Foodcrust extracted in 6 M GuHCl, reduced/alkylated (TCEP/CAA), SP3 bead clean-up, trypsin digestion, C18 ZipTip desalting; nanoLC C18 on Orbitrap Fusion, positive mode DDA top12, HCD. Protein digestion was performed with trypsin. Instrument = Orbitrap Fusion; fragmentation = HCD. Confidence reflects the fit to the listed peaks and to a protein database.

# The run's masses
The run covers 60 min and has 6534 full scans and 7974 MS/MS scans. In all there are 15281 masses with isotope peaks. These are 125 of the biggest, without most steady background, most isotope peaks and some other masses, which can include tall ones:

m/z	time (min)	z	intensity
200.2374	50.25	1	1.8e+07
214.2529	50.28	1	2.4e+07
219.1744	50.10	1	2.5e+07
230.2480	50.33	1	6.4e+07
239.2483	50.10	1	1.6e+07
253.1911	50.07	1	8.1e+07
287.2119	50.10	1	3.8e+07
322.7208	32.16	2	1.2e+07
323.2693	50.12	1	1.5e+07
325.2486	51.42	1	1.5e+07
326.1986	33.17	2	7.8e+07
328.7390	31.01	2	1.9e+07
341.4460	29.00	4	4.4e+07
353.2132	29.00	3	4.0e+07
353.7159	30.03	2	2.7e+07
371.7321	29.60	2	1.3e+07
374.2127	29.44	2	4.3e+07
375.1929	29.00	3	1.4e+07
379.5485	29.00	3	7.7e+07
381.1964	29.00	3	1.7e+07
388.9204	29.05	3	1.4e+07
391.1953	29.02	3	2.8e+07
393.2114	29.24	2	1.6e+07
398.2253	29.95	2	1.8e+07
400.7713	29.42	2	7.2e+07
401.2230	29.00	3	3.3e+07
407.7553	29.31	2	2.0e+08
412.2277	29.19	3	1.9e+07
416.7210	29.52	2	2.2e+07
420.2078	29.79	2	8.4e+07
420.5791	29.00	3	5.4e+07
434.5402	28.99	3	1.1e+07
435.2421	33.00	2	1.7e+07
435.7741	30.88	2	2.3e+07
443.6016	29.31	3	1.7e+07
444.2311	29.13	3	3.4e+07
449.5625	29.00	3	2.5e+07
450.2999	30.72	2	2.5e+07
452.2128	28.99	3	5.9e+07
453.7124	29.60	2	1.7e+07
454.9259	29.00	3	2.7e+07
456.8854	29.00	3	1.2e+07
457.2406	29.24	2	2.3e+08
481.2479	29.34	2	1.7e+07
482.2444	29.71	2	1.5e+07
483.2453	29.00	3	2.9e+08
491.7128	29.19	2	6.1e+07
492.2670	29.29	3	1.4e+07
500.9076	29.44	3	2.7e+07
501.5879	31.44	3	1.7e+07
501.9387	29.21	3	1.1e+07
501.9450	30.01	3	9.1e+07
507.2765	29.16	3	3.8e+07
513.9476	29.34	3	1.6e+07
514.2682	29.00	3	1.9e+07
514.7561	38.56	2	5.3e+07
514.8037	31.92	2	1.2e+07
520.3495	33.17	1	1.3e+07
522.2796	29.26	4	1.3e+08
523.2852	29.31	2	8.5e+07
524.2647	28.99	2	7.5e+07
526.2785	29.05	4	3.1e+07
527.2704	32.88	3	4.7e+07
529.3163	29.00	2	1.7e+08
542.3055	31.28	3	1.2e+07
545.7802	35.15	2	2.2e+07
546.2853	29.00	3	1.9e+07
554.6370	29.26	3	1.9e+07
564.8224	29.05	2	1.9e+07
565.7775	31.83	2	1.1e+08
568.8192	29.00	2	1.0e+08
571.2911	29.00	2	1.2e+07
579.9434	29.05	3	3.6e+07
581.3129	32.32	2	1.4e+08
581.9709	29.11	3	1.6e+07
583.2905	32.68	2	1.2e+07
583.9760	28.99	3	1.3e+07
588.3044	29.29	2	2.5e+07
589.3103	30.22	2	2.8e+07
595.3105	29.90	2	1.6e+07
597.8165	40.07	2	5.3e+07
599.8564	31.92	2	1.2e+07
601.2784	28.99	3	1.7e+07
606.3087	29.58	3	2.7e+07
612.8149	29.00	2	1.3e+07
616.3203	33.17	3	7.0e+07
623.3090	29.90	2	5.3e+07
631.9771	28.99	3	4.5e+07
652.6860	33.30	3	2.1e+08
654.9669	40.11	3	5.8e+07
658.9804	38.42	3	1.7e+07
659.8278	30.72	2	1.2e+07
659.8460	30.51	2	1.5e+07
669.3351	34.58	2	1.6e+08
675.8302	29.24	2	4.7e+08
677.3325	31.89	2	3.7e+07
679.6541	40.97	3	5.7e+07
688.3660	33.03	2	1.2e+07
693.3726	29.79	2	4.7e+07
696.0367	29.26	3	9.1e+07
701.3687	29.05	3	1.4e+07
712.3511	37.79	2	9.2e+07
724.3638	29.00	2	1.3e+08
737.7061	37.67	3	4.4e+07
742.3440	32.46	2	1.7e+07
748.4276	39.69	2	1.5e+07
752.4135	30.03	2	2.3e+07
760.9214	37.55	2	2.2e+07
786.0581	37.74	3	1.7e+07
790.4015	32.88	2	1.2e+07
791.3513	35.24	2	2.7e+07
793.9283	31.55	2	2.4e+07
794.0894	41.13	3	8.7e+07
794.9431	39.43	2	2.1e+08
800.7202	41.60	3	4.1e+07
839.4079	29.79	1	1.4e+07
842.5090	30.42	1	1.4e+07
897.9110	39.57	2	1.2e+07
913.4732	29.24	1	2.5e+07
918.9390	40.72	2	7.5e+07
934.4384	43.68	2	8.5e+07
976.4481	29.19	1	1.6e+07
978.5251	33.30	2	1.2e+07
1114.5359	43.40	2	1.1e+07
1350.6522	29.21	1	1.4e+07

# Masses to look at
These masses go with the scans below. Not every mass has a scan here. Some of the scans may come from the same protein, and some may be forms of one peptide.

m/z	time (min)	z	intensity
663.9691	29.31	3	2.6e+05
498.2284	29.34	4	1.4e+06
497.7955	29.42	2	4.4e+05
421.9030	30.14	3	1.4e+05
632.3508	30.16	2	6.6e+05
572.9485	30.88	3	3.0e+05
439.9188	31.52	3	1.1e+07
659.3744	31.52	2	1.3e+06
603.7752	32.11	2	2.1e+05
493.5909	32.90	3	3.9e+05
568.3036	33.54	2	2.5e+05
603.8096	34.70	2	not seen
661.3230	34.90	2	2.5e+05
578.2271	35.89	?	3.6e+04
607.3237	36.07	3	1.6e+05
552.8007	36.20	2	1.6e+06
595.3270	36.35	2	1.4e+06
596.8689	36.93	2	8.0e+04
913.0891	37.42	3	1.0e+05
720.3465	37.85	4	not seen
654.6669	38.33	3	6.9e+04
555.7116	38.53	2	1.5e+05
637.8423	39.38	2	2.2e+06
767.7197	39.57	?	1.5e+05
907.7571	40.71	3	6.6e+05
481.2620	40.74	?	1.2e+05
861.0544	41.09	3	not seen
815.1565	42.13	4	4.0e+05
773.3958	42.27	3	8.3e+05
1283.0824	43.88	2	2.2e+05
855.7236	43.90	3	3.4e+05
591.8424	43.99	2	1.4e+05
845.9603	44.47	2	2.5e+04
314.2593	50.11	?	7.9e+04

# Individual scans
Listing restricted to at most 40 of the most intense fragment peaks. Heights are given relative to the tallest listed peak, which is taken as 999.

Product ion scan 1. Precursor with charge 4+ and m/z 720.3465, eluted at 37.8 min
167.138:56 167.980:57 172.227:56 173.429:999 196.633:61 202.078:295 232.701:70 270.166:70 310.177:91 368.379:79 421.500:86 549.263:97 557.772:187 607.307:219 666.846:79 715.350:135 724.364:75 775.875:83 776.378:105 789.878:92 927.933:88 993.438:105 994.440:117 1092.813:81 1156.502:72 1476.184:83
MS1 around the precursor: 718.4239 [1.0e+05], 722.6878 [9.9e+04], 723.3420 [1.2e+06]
Matches:
1. RRGAAAEGGSSNVFSMFEQSQIQEYK isolated at M+1 | low, 60%
Protein: Myosin regulatory light chain 2 (mlc-2, Q7ZZN0, Salmo salar), if the peptide is right
Ion assignments: b13 2+ = 607.307, b12 2+ = 557.772, b15-H2O 2+ = 715.350, y4-H2O = 549.263, b16 2+ = 789.878, y2 = 310.177, b18 2+ = 927.933, b15 2+ = 724.364

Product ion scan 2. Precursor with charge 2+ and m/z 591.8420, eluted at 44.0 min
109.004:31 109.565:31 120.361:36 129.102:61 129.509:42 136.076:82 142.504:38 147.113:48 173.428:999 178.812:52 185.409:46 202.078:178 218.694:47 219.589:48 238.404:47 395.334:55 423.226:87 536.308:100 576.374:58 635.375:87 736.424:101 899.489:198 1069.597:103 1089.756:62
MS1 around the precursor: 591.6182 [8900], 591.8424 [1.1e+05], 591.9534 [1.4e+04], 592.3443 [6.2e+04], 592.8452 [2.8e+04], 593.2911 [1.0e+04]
Matches:
1. LGIYTVLFEK | very high, 99%
Protein: Mitochondrial 2-oxoglutarate/malate carrier protein (M2OM, B5X7D7, Salmo salar)
Ion assignments: y7 = 899.489, y9 = 1069.597, y6 = 736.424, y4 = 536.308, y5 = 635.375, y3 = 423.226, immonium Y = 136.076, y1-H2O = 129.102, y1 = 147.113

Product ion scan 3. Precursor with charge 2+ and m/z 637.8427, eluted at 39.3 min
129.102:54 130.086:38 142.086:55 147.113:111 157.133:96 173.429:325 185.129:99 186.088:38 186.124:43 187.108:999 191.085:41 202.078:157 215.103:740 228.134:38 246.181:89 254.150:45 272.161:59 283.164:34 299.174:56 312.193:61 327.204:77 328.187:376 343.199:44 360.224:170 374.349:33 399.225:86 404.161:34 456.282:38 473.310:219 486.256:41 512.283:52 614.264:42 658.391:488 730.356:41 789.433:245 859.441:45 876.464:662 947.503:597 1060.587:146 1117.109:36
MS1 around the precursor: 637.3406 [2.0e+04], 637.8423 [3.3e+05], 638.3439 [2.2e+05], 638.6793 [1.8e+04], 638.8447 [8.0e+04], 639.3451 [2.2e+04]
Matches:
1. DVLASMGQLNVK | very high, 99%
Protein: Myosin regulatory light chain 2 (mlc-2, Q7ZZN0, Salmo salar)
Ion assignments: a2 = 187.108, b2 = 215.103, y8 = 876.464, y9 = 947.503, y6 = 658.391, b3 = 328.187, y7 = 789.433, y4 = 473.310, y3 = 360.224, y10 = 1060.587, y1 = 147.113, int. LA = 185.129, int. LA-CO = 157.133, y2 = 246.181, b4 = 399.225, int. LNV = 327.204, int. LAS = 272.161, int. GQL = 299.174, y1-H2O = 129.102, int. LAS-H2O = 254.150, y8-NH3 = 859.441, y3-NH3 = 343.199, b5 = 486.256, int. LN = 228.134, int. GQ = 186.088, y1-NH3 = 130.086, y4-NH3 = 456.282, int. SMGQ = 404.161

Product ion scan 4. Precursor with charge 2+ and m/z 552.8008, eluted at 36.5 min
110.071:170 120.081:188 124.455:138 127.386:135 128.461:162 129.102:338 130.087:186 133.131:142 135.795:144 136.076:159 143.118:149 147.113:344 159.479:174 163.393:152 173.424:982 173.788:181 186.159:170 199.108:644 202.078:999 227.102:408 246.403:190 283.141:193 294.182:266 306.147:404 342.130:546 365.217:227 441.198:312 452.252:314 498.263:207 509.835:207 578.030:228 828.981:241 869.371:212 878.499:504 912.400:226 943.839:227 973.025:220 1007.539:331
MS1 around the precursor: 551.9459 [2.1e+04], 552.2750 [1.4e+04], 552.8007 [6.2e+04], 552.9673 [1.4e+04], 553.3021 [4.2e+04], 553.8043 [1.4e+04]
Matches:
1. PEDVIVSAFK | very high, 99%
Protein: Myosin regulatory light chain 2 (mlc-2, Q7ZZN0, Salmo salar)
Ion assignments: a2 = 199.108, b3 = 342.130, y8 = 878.499, b2 = 227.102, int. SAF = 306.147, y1 = 147.113, y1-H2O = 129.102, y9 = 1007.539, y4 = 452.252, b4 = 441.198, y2 = 294.182, y3 = 365.217, immonium F = 120.081, y1-NH3 = 130.087

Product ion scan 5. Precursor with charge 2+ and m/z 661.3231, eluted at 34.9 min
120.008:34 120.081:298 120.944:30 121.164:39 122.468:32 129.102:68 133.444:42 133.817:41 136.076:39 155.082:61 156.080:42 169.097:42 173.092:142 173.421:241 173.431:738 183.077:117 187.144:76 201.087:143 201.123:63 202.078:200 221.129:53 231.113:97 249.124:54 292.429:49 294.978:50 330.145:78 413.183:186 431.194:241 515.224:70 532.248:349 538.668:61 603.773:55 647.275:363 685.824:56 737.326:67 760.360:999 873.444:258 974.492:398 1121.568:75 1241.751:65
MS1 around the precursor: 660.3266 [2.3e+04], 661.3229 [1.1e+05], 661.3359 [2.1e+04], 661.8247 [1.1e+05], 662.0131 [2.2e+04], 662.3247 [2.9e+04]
Matches:
1. EAFTIIDQNRD | very high, 99%
Protein: Myosin regulatory light chain 2 (mlc-2, Q7ZZN0, Salmo salar)
Ion assignments: y6 = 760.360, y8 = 974.492, y5 = 647.275, y4 = 532.248, immonium F = 120.081, y7 = 873.444, b4-H2O = 431.194, b2 = 201.087, a2 = 173.092, b2-H2O = 183.077, int. FT-H2O = 231.113, b3-H2O = 330.145, y9 = 1121.568, y4-NH3 = 515.224, int. FT = 249.124, int. FT-CO = 221.129

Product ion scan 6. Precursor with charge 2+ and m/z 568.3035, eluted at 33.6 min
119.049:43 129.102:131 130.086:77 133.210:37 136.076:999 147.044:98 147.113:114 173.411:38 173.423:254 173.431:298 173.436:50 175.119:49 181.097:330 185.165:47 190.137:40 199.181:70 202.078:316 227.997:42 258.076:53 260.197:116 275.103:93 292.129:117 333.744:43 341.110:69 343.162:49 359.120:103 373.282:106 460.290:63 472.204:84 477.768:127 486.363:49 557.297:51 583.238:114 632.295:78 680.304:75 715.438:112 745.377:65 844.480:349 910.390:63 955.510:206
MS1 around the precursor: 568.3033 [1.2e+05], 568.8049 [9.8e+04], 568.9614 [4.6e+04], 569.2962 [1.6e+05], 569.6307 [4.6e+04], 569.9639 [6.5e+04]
Matches:
1. YQEDNLLLK | very high, 99%
Protein: Endoplasmic reticulum transmembrane protein (LOC106561700, A0A1S3KSU5, Salmo salar)
Ion assignments: immonium Y = 136.076, y7 = 844.480, y8-NH3 = 955.510, y1-H2O = 129.102, y8-H2O 2+ = 477.768, b2 = 292.129, y2 = 260.197, y1 = 147.113, y6 = 715.438, y3 = 373.282, int. EDN = 359.120, b2-NH3 = 275.103, int. EDNL = 472.204, y1-NH3 = 130.086, int. EDN-H2O = 341.110, y4 = 486.363, int. DNL = 343.162

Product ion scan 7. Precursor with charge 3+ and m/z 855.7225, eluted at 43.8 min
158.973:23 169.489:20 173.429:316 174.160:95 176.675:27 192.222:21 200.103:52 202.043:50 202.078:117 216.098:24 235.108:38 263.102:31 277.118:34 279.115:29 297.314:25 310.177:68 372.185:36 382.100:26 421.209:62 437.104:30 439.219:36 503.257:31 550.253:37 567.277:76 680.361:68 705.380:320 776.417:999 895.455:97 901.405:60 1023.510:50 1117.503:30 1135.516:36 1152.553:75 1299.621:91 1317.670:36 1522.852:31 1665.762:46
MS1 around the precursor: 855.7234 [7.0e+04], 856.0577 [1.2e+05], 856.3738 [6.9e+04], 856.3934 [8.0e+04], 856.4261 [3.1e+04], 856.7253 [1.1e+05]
Matches:
1. GAAAEGGSSNVFSMFEQSQIQEYK | high, 90%
Protein: Myosin regulatory light chain 2 (mlc-2, Q7ZZN0, Salmo salar)
Ion assignments: y7 = 895.455, y10 = 1299.621, y4 = 567.277, y9 = 1152.553, y2 = 310.177, y5 = 680.361, y3-H2O = 421.209, b11 = 901.405, b3 = 200.103, y8 = 1023.510, y4-NH3 = 550.253, y3 = 439.219, y8-H2O 2+ = 503.257

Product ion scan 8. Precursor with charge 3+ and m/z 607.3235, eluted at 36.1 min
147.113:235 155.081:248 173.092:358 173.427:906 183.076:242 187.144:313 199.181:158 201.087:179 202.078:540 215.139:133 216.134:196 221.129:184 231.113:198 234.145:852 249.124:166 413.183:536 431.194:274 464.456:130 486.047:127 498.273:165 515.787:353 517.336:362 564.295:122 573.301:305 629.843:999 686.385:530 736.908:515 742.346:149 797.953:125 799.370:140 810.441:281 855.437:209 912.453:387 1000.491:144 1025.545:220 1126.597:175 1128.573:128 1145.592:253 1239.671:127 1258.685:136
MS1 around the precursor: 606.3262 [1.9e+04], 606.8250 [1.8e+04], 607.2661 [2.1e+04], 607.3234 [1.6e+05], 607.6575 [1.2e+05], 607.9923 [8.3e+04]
Against scan 5, this peptide measures about 498.32 Da heavier. Shared peaks include scan 5's b2. Moved by the same mass: that scan's y5 to 1145.592 (y10 here), y6 to 1258.685 (y11 here).
Matches:
1. EAFTIIDQNRDGIISK | very high, 99%
Protein: Myosin regulatory light chain 2 (mlc-2, Q7ZZN0, Salmo salar)
Ion assignments: y11 2+ = 629.843, y2 = 234.145, y12 2+ = 686.385, y13 2+ = 736.908, y5 = 517.336, a2 = 173.092, y9 2+ = 515.787, int. TI-CO = 187.144, y10 2+ = 573.301, y14 2+ = 810.441, b4-H2O = 431.194, y10 = 1145.592, b2-H2O = 183.076, y1 = 147.113, int. FT-H2O = 231.113, y2-H2O = 216.134, int. FT-CO = 221.129, b2 = 201.087, int. FT = 249.124, y11 = 1258.685, int. TI = 215.139, y10-NH3 = 1128.573, y10-H2O 2+ = 564.295

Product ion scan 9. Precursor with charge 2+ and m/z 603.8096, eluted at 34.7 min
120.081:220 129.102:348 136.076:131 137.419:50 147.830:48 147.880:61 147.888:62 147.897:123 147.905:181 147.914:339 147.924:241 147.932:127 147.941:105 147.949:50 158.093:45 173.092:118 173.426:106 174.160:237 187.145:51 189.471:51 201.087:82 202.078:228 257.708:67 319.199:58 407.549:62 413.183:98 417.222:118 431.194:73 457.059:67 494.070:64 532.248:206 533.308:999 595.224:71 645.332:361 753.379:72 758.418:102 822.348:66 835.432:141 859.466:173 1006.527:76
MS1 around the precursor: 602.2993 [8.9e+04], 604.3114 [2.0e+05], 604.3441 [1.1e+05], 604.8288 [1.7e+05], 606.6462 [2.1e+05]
Compared with scan 5, the neutral mass is about 115.03 Da lighter. The peaks in common include scan 5's b2. Moved by the same mass: scan 5's y4 to 417.222 (y3 here), y5 to 532.248 (y4 here), y6 to 645.332 (y5 here), y7 to 758.418 (y6 here), y8 to 859.466 (y7 here).
Matches:
1. EAFTIIDQNR | very high, 99%
Protein: Myosin regulatory light chain 2 (mlc-2, Q7ZZN0, Salmo salar)
Ion assignments: y5 = 645.332, immonium F = 120.081, y4 = 532.248, y7 = 859.466, a2 = 173.092, y3 = 417.222, y6 = 758.418, b2 = 201.087, y8 = 1006.527, b4-H2O = 431.194, y1-NH3 = 158.093

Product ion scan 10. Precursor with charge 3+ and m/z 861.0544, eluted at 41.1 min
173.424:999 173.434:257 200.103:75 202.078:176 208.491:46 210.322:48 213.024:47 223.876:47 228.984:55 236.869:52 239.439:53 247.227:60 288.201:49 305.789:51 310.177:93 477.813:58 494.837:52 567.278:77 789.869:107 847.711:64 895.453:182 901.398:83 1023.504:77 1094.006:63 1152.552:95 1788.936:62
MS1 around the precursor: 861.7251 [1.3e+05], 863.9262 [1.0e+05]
Relative to scan 7, this peptide measures about 16.00 Da heavier. The peaks in common include scan 7's b3, b11, y2, y4, y7, y8 and y9.
Matches:
1. GAAAEGGSSNVFSM[+15.9949]FEQSQIQEYK | high, 90%
Protein: Myosin regulatory light chain 2 (mlc-2, Q7ZZN0, Salmo salar)
Ion assignments: y7 = 895.453, y9 = 1152.552, y2 = 310.177, b11 = 901.398, y8 = 1023.504, y4 = 567.278, b3 = 200.103

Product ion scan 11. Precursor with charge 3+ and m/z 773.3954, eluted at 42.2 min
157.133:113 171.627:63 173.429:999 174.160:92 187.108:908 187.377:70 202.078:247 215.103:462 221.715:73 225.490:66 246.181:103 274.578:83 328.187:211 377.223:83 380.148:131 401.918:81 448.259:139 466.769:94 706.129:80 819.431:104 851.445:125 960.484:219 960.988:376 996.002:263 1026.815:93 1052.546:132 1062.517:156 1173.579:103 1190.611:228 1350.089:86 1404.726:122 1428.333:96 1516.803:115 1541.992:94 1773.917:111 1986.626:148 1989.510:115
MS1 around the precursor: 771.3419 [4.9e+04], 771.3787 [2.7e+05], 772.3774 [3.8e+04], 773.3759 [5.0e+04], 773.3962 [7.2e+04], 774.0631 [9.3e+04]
Against scan 3, the neutral mass is about 1043.49 Da heavier. The peaks in common include scan 3's b2, b3 and y2. Shifted by that mass: that scan's y1 to 1190.611 (y10 here), y4 to 1516.803 (y13 here).
Matches:
1. DVLASMGQLNVKNEELEAMVK | very high, 99%
Protein: Myosin regulatory light chain 2 (mlc-2, Q7ZZN0, Salmo salar)
Ion assignments: a2 = 187.108, b2 = 215.103, y17 2+ isotope = 960.988, y18 2+ = 996.002, y10 = 1190.611, y17 2+ = 960.484, b3 = 328.187, y9 = 1062.517, y4 = 448.259, y19 2+ = 1052.546, y15 2+ = 851.445, y13 = 1516.803, y7 = 819.431, y10-NH3 = 1173.579, y2 = 246.181, y3 = 377.223

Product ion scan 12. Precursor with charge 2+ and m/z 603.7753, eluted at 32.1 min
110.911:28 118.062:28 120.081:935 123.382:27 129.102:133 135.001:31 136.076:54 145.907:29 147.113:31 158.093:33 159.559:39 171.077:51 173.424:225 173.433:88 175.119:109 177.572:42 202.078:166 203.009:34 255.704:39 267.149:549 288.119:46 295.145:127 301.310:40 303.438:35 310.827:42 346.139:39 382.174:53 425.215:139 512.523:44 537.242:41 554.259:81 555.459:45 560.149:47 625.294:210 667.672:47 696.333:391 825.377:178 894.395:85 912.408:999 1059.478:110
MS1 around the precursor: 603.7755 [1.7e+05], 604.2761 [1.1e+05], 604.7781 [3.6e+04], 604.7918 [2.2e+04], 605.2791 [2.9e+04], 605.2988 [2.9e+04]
Matches:
1. FFSEAAEYSR | very high, 99%
Protein: [histone H3]-lysine(4) N-trimethyltransferase (LOC106565613, A0A1S3LBQ9, Salmo salar)
Ion assignments: y8 = 912.408, immonium F = 120.081, a2 = 267.149, y6 = 696.333, y5 = 625.294, y7 = 825.377, y3 = 425.215, b2 = 295.145, y9 = 1059.478, y1 = 175.119, y8-H2O = 894.395, y4 = 554.259, immonium Y = 136.076, b3 = 382.174, int. SEA = 288.119, y1-NH3 = 158.093

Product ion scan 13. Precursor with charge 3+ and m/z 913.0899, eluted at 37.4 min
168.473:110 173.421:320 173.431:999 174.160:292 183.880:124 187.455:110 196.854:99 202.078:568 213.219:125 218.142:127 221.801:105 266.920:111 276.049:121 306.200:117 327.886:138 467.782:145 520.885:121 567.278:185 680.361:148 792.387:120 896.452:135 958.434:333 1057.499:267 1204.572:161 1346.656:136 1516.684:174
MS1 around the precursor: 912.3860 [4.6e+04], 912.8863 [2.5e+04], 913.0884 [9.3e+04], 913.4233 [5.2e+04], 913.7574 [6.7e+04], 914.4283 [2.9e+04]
Matches:
1. RGAAAEGGSSNVFSM[+15.9949]FEQSQIQEYK | low, 60%
Protein: Myosin regulatory light chain 2 (mlc-2, Q7ZZN0, Salmo salar), if the peptide is right
Ion assignments: b11 = 958.434, b12 = 1057.499, y4 = 567.278, b13 = 1204.572, y5 = 680.361

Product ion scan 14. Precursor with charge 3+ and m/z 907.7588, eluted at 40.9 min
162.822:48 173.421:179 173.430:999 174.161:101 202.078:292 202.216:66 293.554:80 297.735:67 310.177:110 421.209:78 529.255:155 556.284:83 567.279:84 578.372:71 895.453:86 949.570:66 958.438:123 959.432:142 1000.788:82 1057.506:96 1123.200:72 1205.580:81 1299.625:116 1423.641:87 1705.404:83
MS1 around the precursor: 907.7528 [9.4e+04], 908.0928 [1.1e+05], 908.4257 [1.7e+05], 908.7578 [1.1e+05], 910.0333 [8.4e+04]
Relative to scan 7, the neutral mass is about 156.11 Da heavier. The peaks in common include scan 7's y2, y4, y7 and y10. Moved by the same mass: scan 7's b11 to 1057.506 (b12 here).
Matches:
1. RGAAAEGGSSNVFSMFEQSQIQEYK | high, 90%
Protein: Myosin regulatory light chain 2 (mlc-2, Q7ZZN0, Salmo salar)
Ion assignments: b12 2+ = 529.255, b11 = 958.438, y10 = 1299.625, y2 = 310.177, b12 = 1057.506, y7 = 895.453, y4 = 567.279, b6 = 556.284, y3-H2O = 421.209

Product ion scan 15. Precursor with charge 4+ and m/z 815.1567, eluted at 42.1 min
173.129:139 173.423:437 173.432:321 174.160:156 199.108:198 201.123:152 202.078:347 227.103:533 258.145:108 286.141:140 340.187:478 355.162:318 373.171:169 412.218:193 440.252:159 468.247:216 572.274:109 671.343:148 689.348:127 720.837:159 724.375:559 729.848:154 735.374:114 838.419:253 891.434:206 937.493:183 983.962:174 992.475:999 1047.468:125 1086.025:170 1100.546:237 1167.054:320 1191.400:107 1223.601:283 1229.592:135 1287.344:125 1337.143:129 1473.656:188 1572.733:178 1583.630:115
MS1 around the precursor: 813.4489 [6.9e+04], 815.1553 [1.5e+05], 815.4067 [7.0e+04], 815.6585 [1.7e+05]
Matches: no peptide assigned
A peptide near this m/z would explain some peaks: DGLSLVPELYSVPADKVDEEYVNPHSVER (4+), giving b3 = 286.141, b4 = 373.171, y6 = 724.375, y7 = 838.419, y9 = 1100.546, y10 = 1229.592, y12 = 1473.656, y13 = 1572.733

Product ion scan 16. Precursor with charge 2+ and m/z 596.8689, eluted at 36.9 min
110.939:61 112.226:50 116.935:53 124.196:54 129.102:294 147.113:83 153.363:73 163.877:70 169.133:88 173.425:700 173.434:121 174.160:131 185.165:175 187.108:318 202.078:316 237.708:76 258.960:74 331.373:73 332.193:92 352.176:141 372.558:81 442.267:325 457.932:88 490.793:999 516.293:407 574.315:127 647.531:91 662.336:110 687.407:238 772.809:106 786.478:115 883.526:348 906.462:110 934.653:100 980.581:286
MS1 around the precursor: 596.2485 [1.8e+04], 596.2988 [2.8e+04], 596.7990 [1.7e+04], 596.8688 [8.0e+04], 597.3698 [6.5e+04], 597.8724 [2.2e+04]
Matches:
1. IVPPVLLEQGK | very high, 99%
Protein: Citrate synthase (LOC106572524, A0A1S3MGM4, Salmo salar)
Ion assignments: y9 2+ = 490.793, y8 = 883.526, y8 2+ = 442.267, y2-NH3 = 187.108, y1-H2O = 129.102, y9 = 980.581, y6 = 687.407, a2 = 185.165, y5 = 574.315, y7 = 786.478, y3 = 332.193, y1 = 147.113

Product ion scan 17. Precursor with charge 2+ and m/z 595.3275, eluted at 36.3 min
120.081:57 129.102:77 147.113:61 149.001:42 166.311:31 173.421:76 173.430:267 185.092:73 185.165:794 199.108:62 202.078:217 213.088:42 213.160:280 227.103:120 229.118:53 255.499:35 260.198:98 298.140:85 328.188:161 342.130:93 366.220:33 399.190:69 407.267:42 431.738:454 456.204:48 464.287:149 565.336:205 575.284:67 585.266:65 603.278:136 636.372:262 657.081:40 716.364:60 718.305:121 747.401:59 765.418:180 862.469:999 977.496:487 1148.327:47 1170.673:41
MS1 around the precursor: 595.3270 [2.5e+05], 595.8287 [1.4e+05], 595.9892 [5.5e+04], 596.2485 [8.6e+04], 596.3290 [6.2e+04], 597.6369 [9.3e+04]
Matches:
1. VLDPEATGFIK | very high, 99%
Protein: Myosin regulatory light chain 2 (mlc-2, Q7ZZN0, Salmo salar)
Ion assignments: y8 = 862.469, a2 = 185.165, y9 = 977.496, y8 2+ = 431.738, b2 = 213.160, y6 = 636.372, y5 = 565.336, y7 = 765.418, b3 = 328.188, y4 = 464.287, int. PEATGF = 603.278, int. PE = 227.103, y2 = 260.198, int. DPE = 342.130, int. PEA = 298.140, y1-H2O = 129.102, int. DP-CO = 185.092, int. PEAT = 399.190, int. PE-CO = 199.108, y1 = 147.113, y7-H2O = 747.401, immonium F = 120.081, int. LD = 229.118, y3 = 407.267, int. DP = 213.088

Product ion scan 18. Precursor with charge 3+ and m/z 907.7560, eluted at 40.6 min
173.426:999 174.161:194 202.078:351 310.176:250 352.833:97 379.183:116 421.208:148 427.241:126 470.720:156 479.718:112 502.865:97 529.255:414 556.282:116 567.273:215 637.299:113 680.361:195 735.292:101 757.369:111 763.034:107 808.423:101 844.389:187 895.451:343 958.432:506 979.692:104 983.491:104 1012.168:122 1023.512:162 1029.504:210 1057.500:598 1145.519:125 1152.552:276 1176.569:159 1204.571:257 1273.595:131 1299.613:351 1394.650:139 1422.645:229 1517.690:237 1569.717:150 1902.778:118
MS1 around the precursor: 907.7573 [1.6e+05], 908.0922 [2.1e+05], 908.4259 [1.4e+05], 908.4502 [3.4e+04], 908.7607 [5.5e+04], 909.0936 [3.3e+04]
Same precursor as scan 14 and at about the same time. Shared peaks include that scan's b6, b11, b12, b12 2+, y2, y4, y7 and y10.
Matches:
1. RGAAAEGGSSNVFSMFEQSQIQEYK | very high, 99%
Protein: Myosin regulatory light chain 2 (mlc-2, Q7ZZN0, Salmo salar)
Ion assignments: b12 = 1057.500, b11 = 958.432, b12 2+ = 529.255, y10 = 1299.613, y7 = 895.451, y9 = 1152.552, b13 = 1204.571, y2 = 310.176, y12 = 1517.690, b15 = 1422.645, y4 = 567.273, a12 = 1029.504, y5 = 680.361, b10 = 844.389, y8 = 1023.512, a13 = 1176.569, b11-H2O 2+ = 470.720, b16 = 1569.717, y3-H2O = 421.208, a15 = 1394.650, b14-H2O = 1273.595, b5 = 427.241, b6 = 556.282, b9 2+ = 379.183, b14-H2O 2+ = 637.299, b11 2+ = 479.718, y6 = 808.423

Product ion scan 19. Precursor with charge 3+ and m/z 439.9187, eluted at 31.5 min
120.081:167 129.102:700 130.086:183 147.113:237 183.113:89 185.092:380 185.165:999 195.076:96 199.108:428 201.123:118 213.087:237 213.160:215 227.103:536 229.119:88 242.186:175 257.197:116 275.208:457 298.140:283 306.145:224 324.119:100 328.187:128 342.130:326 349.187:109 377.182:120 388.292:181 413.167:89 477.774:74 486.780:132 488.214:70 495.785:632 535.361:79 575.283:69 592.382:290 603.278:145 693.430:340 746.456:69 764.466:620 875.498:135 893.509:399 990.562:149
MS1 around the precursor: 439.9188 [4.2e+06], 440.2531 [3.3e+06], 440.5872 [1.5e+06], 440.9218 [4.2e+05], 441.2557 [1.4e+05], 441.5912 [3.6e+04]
Against scan 17, this peptide measures about 128.09 Da heavier. Recurring here: scan 17's b2, b3 and y1. Moved by the same mass: scan 17's y2 to 388.292 (y3 here), y3 to 535.361 (y4 here), y4 to 592.382 (y5 here), y5 to 693.430 (y6 here), y6 to 764.466 (y7 here).
Matches:
1. VLDPEATGFIKK | very high, 99%
Protein: Myosin regulatory light chain 2 (mlc-2, Q7ZZN0, Salmo salar)
Ion assignments: a2 = 185.165, y1-H2O = 129.102, y9 2+ = 495.785, y7 = 764.466, int. PE = 227.103, y2 = 275.208, int. PE-CO = 199.108, y8 = 893.509, int. DP-CO = 185.092, y6 = 693.430, int. DPE = 342.130, y5 = 592.382, int. PEA = 298.140, y1 = 147.113, int. DP = 213.087, int. TGF = 306.145, b2 = 213.160, y1-NH3 = 130.086, y3 = 388.292, int. IK = 242.186, immonium F = 120.081, y9 = 990.562, int. PEATGF = 603.278, y8-H2O = 875.498, y9-H2O 2+ = 486.780, b3 = 328.187, int. ATGF = 377.182, int. LD-CO = 201.123, y2-H2O = 257.197, int. DPE-H2O = 324.119, int. DPEA = 413.167, int. LD = 229.119, y4 = 535.361, y7-H2O = 746.456

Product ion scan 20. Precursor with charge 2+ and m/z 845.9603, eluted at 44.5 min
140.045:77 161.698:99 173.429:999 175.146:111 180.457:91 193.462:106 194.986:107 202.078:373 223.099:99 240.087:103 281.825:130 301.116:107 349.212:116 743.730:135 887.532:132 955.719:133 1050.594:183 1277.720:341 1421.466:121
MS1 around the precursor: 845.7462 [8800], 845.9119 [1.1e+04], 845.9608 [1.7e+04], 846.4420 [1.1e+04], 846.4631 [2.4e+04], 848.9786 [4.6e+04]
Matches:
1. NEGLGGIYTGLSAGLLR | high, 90%
Protein: Mitochondrial 2-oxoglutarate/malate carrier protein (M2OM, B5X7D7, Salmo salar)
Ion assignments: y13 = 1277.720, y10 = 1050.594, y9 = 887.532, b3 = 301.116

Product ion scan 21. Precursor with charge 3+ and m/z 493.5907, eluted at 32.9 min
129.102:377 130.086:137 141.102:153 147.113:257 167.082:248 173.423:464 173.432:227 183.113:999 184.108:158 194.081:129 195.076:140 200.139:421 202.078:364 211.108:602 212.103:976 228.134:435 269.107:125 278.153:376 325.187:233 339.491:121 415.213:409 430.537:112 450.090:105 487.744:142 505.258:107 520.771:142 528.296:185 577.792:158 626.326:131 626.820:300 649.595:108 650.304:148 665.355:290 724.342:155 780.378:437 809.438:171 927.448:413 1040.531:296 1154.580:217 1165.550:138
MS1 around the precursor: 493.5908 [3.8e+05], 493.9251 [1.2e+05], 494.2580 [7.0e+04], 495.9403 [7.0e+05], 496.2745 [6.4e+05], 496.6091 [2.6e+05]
Matches:
1. LNPNLFDHLHMK | very high, 99%
Protein: Endoplasmic reticulum transmembrane protein (LOC106561700, A0A1S3KSU5, Salmo salar)
Ion assignments: int. NP = 212.103, b2-NH3 = 211.108, y6 = 780.378, b2 = 228.134, a2 = 200.139, y7 = 927.448, y3 = 415.213, y1-H2O = 129.102, y2 = 278.153, y8 = 1040.531, y5 = 665.355, y1 = 147.113, b3 = 325.187, y9 = 1154.580, y4 = 528.296, y9 2+ = 577.792, int. NP-CO = 184.108, int. PNLFDH = 724.342, y8 2+ = 520.771, y1-NH3 = 130.086, int. HM = 269.107

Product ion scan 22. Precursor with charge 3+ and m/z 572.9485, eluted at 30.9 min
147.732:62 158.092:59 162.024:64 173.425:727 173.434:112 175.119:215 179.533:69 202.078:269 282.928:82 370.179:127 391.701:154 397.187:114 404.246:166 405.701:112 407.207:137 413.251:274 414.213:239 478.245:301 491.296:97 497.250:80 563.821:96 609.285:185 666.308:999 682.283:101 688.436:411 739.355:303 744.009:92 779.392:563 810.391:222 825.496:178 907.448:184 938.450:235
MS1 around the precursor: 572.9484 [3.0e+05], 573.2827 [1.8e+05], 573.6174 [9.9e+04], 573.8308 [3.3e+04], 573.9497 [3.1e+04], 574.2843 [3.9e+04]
Matches:
1. LYHPNNAQLGMATMR | very high, 99%
Protein: [histone H3]-lysine(4) N-trimethyltransferase (LOC106565613, A0A1S3LBQ9, Salmo salar)
Ion assignments: y6 = 666.308, y7 = 779.392, b6 = 739.355, y4 = 478.245, b3 = 414.213, b8 = 938.450, b7 = 810.391, y1 = 175.119, y5 = 609.285, y8 = 907.448, y3 = 407.207, b6 2+ = 370.179, b7-NH3 2+ = 397.187, b7 2+ = 405.701, y1-NH3 = 158.092

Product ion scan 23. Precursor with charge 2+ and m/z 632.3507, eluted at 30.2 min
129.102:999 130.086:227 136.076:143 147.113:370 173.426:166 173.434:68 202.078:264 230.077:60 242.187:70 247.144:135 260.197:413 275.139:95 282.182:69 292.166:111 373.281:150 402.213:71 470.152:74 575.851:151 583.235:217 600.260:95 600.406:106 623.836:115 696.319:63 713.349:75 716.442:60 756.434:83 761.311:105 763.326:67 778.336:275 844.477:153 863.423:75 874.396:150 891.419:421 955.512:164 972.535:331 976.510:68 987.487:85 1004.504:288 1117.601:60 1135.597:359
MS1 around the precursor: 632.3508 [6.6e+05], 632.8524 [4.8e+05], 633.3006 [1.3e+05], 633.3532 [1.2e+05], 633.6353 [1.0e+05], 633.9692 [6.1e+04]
Against scan 6, the neutral mass is about 128.09 Da heavier. The peaks in common include that scan's y1, y2, y3 and y7.
Matches:
1. KYQEDNLLLK | very high, 99%
Protein: Endoplasmic reticulum transmembrane protein (LOC106561700, A0A1S3KSU5, Salmo salar)
Ion assignments: y1-H2O = 129.102, b7 = 891.419, y2 = 260.197, y1 = 147.113, y9 = 1135.597, y8 = 972.535, b8 = 1004.504, b6 = 778.336, y1-NH3 = 130.086, y8-NH3 = 955.512, y7 = 844.477, y3 = 373.281, b7-NH3 = 874.396, immonium Y = 136.076, parent-NH3 2+ = 623.836, b2 = 292.166, y5 = 600.406, b6-NH3 = 761.311, b2-NH3 = 275.139, b8-NH3 = 987.487, a7 = 863.423, b3-H2O = 402.213, y2-H2O = 242.187, a8 = 976.510, int. DN = 230.077

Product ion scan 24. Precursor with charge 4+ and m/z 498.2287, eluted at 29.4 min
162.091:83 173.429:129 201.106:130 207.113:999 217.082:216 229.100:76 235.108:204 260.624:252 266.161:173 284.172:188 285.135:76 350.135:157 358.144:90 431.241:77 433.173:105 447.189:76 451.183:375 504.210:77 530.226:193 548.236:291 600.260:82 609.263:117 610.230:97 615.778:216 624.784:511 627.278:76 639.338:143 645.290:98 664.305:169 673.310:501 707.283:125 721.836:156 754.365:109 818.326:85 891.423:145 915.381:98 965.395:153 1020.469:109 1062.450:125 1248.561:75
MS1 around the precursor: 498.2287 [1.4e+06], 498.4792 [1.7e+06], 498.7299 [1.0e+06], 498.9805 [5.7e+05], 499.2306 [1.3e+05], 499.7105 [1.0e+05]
Matches:
1. SFDTPPPPMEHDHAFHK | very high, 99%
Protein: Phosphoglycerate mutase (LOC100194644, B5DGT9, Salmo salar)
Ion assignments: a2 = 207.113, y10 2+ = 624.784, y11 2+ = 673.310, b4 = 451.183, b5 = 548.236, y10-H2O 2+ = 615.778, int. DT = 217.082, b2 = 235.108, b5-H2O = 530.226, y2 = 284.172, y2-H2O = 266.161, y11-H2O 2+ = 664.305, b3 = 350.135, y12 2+ = 721.836, y7 = 891.423, y5 = 639.338, int. PM-CO = 201.106, int. PPMEHD = 707.283, y6 = 754.365, y8 = 1020.469, b4-H2O = 433.173, b6 = 645.290, int. PMEHD = 610.230, int. PME = 358.144, y3 = 431.241, int. PM = 229.100, int. FH = 285.135, b6-H2O = 627.278, y10 = 1248.561

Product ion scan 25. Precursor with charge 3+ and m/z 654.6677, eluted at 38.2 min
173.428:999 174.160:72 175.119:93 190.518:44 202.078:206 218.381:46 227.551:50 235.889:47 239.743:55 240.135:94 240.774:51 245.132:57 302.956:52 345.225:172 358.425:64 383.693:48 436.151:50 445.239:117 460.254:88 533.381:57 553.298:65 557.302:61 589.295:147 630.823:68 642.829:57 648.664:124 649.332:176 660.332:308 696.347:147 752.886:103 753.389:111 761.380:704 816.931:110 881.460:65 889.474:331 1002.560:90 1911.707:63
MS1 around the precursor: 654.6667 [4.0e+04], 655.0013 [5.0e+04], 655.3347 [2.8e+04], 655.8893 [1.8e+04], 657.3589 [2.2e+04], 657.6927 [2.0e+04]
Matches:
1. EAEKLMEELKTAEDAVR | very high, 99%
Protein: Endoplasmic reticulum transmembrane protein (LOC106561700, A0A1S3KSU5, Salmo salar)
Ion assignments: y7 = 761.380, y8 = 889.474, y6 = 660.332, y3 = 345.225, y12 2+ = 696.347, y5 = 589.295, parent-H2O 3+ = 648.664, y8 2+ = 445.239, y13 2+ isotope = 753.389, y14 2+ = 816.931, y13 2+ = 752.886, y1 = 175.119, y9 = 1002.560, y4 = 460.254, y11 2+ = 630.823, y15 2+ = 881.460, b5-H2O = 553.298, y10-H2O 2+ = 557.302, int. LM = 245.132, b11-H2O 2+ = 642.829

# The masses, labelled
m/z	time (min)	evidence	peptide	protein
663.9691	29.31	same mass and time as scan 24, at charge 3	SFDTPPPPMEHDHAFHK	Phosphoglycerate mutase (B5DGT9)
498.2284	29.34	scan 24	SFDTPPPPMEHDHAFHK	Phosphoglycerate mutase (B5DGT9)
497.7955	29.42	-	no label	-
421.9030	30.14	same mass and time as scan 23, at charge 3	KYQEDNLLLK	Endoplasmic reticulum transmembrane protein (A0A1S3KSU5)
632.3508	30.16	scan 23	KYQEDNLLLK	Endoplasmic reticulum transmembrane protein (A0A1S3KSU5)
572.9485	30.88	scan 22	LYHPNNAQLGMATMR	[histone H3]-lysine(4) N-trimethyltransferase (A0A1S3LBQ9)
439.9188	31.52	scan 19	VLDPEATGFIKK	mlc-2
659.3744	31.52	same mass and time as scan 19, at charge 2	VLDPEATGFIKK	mlc-2
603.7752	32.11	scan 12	FFSEAAEYSR	[histone H3]-lysine(4) N-trimethyltransferase (A0A1S3LBQ9)
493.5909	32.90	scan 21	LNPNLFDHLHMK	Endoplasmic reticulum transmembrane protein (A0A1S3KSU5)
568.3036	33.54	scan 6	YQEDNLLLK	Endoplasmic reticulum transmembrane protein (A0A1S3KSU5)
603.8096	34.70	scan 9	EAFTIIDQNR	mlc-2
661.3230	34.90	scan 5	EAFTIIDQNRD	mlc-2
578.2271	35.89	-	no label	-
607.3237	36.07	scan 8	EAFTIIDQNRDGIISK	mlc-2
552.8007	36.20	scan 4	PEDVIVSAFK	mlc-2
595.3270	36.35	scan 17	VLDPEATGFIK	mlc-2
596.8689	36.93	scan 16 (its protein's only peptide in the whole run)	IVPPVLLEQGK	Citrate synthase (A0A1S3MGM4) (rests on one peptide)
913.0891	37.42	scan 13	RGAAAEGGSSNVFSM[+15.9949]FEQSQIQEYK (uncertain)	mlc-2, if the peptide is right
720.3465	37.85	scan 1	RRGAAAEGGSSNVFSMFEQSQIQEYK isolated at M+1 (uncertain)	mlc-2, if the peptide is right
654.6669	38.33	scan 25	EAEKLMEELKTAEDAVR	Endoplasmic reticulum transmembrane protein (A0A1S3KSU5)
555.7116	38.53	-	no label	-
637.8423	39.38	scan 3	DVLASMGQLNVK	mlc-2
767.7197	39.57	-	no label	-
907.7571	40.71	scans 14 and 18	RGAAAEGGSSNVFSMFEQSQIQEYK	mlc-2
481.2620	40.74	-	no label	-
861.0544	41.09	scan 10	GAAAEGGSSNVFSM[+15.9949]FEQSQIQEYK	mlc-2
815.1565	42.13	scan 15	no label	-
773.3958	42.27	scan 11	DVLASMGQLNVKNEELEAMVK	mlc-2
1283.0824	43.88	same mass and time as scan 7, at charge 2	GAAAEGGSSNVFSMFEQSQIQEYK	mlc-2
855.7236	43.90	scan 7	GAAAEGGSSNVFSMFEQSQIQEYK	mlc-2
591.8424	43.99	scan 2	LGIYTVLFEK	M2OM
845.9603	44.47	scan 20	NEGLGGIYTGLSAGLLR	M2OM
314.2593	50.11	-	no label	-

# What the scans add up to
- Scans 2 and 20: 2 peptides of Mitochondrial 2-oxoglutarate/malate carrier protein (M2OM, B5X7D7, Salmo salar). These scans cover residues 65-81 and 90-99 of its 304 residues.
- Scans 3, 4, 5, 7, 8, 9, 10, 11, 14, 17, 18 and 19: 10 peptides of Myosin regulatory light chain 2 (mlc-2, Q7ZZN0, Salmo salar). These scans cover residues 9-49, 54-74 and 98-119 of its 170 residues. Scans 1 and 13 may belong here too.
- Scans 6, 21, 23 and 25: 4 peptides of Endoplasmic reticulum transmembrane protein (LOC106561700, A0A1S3KSU5, Salmo salar). These scans cover residues 84-95, 149-158 and 178-194 of its 237 residues.
- Scans 12 and 22: 2 peptides of [histone H3]-lysine(4) N-trimethyltransferase (LOC106565613, A0A1S3LBQ9, Salmo salar). These scans cover residues 365-374 and 383-397 of its 490 residues.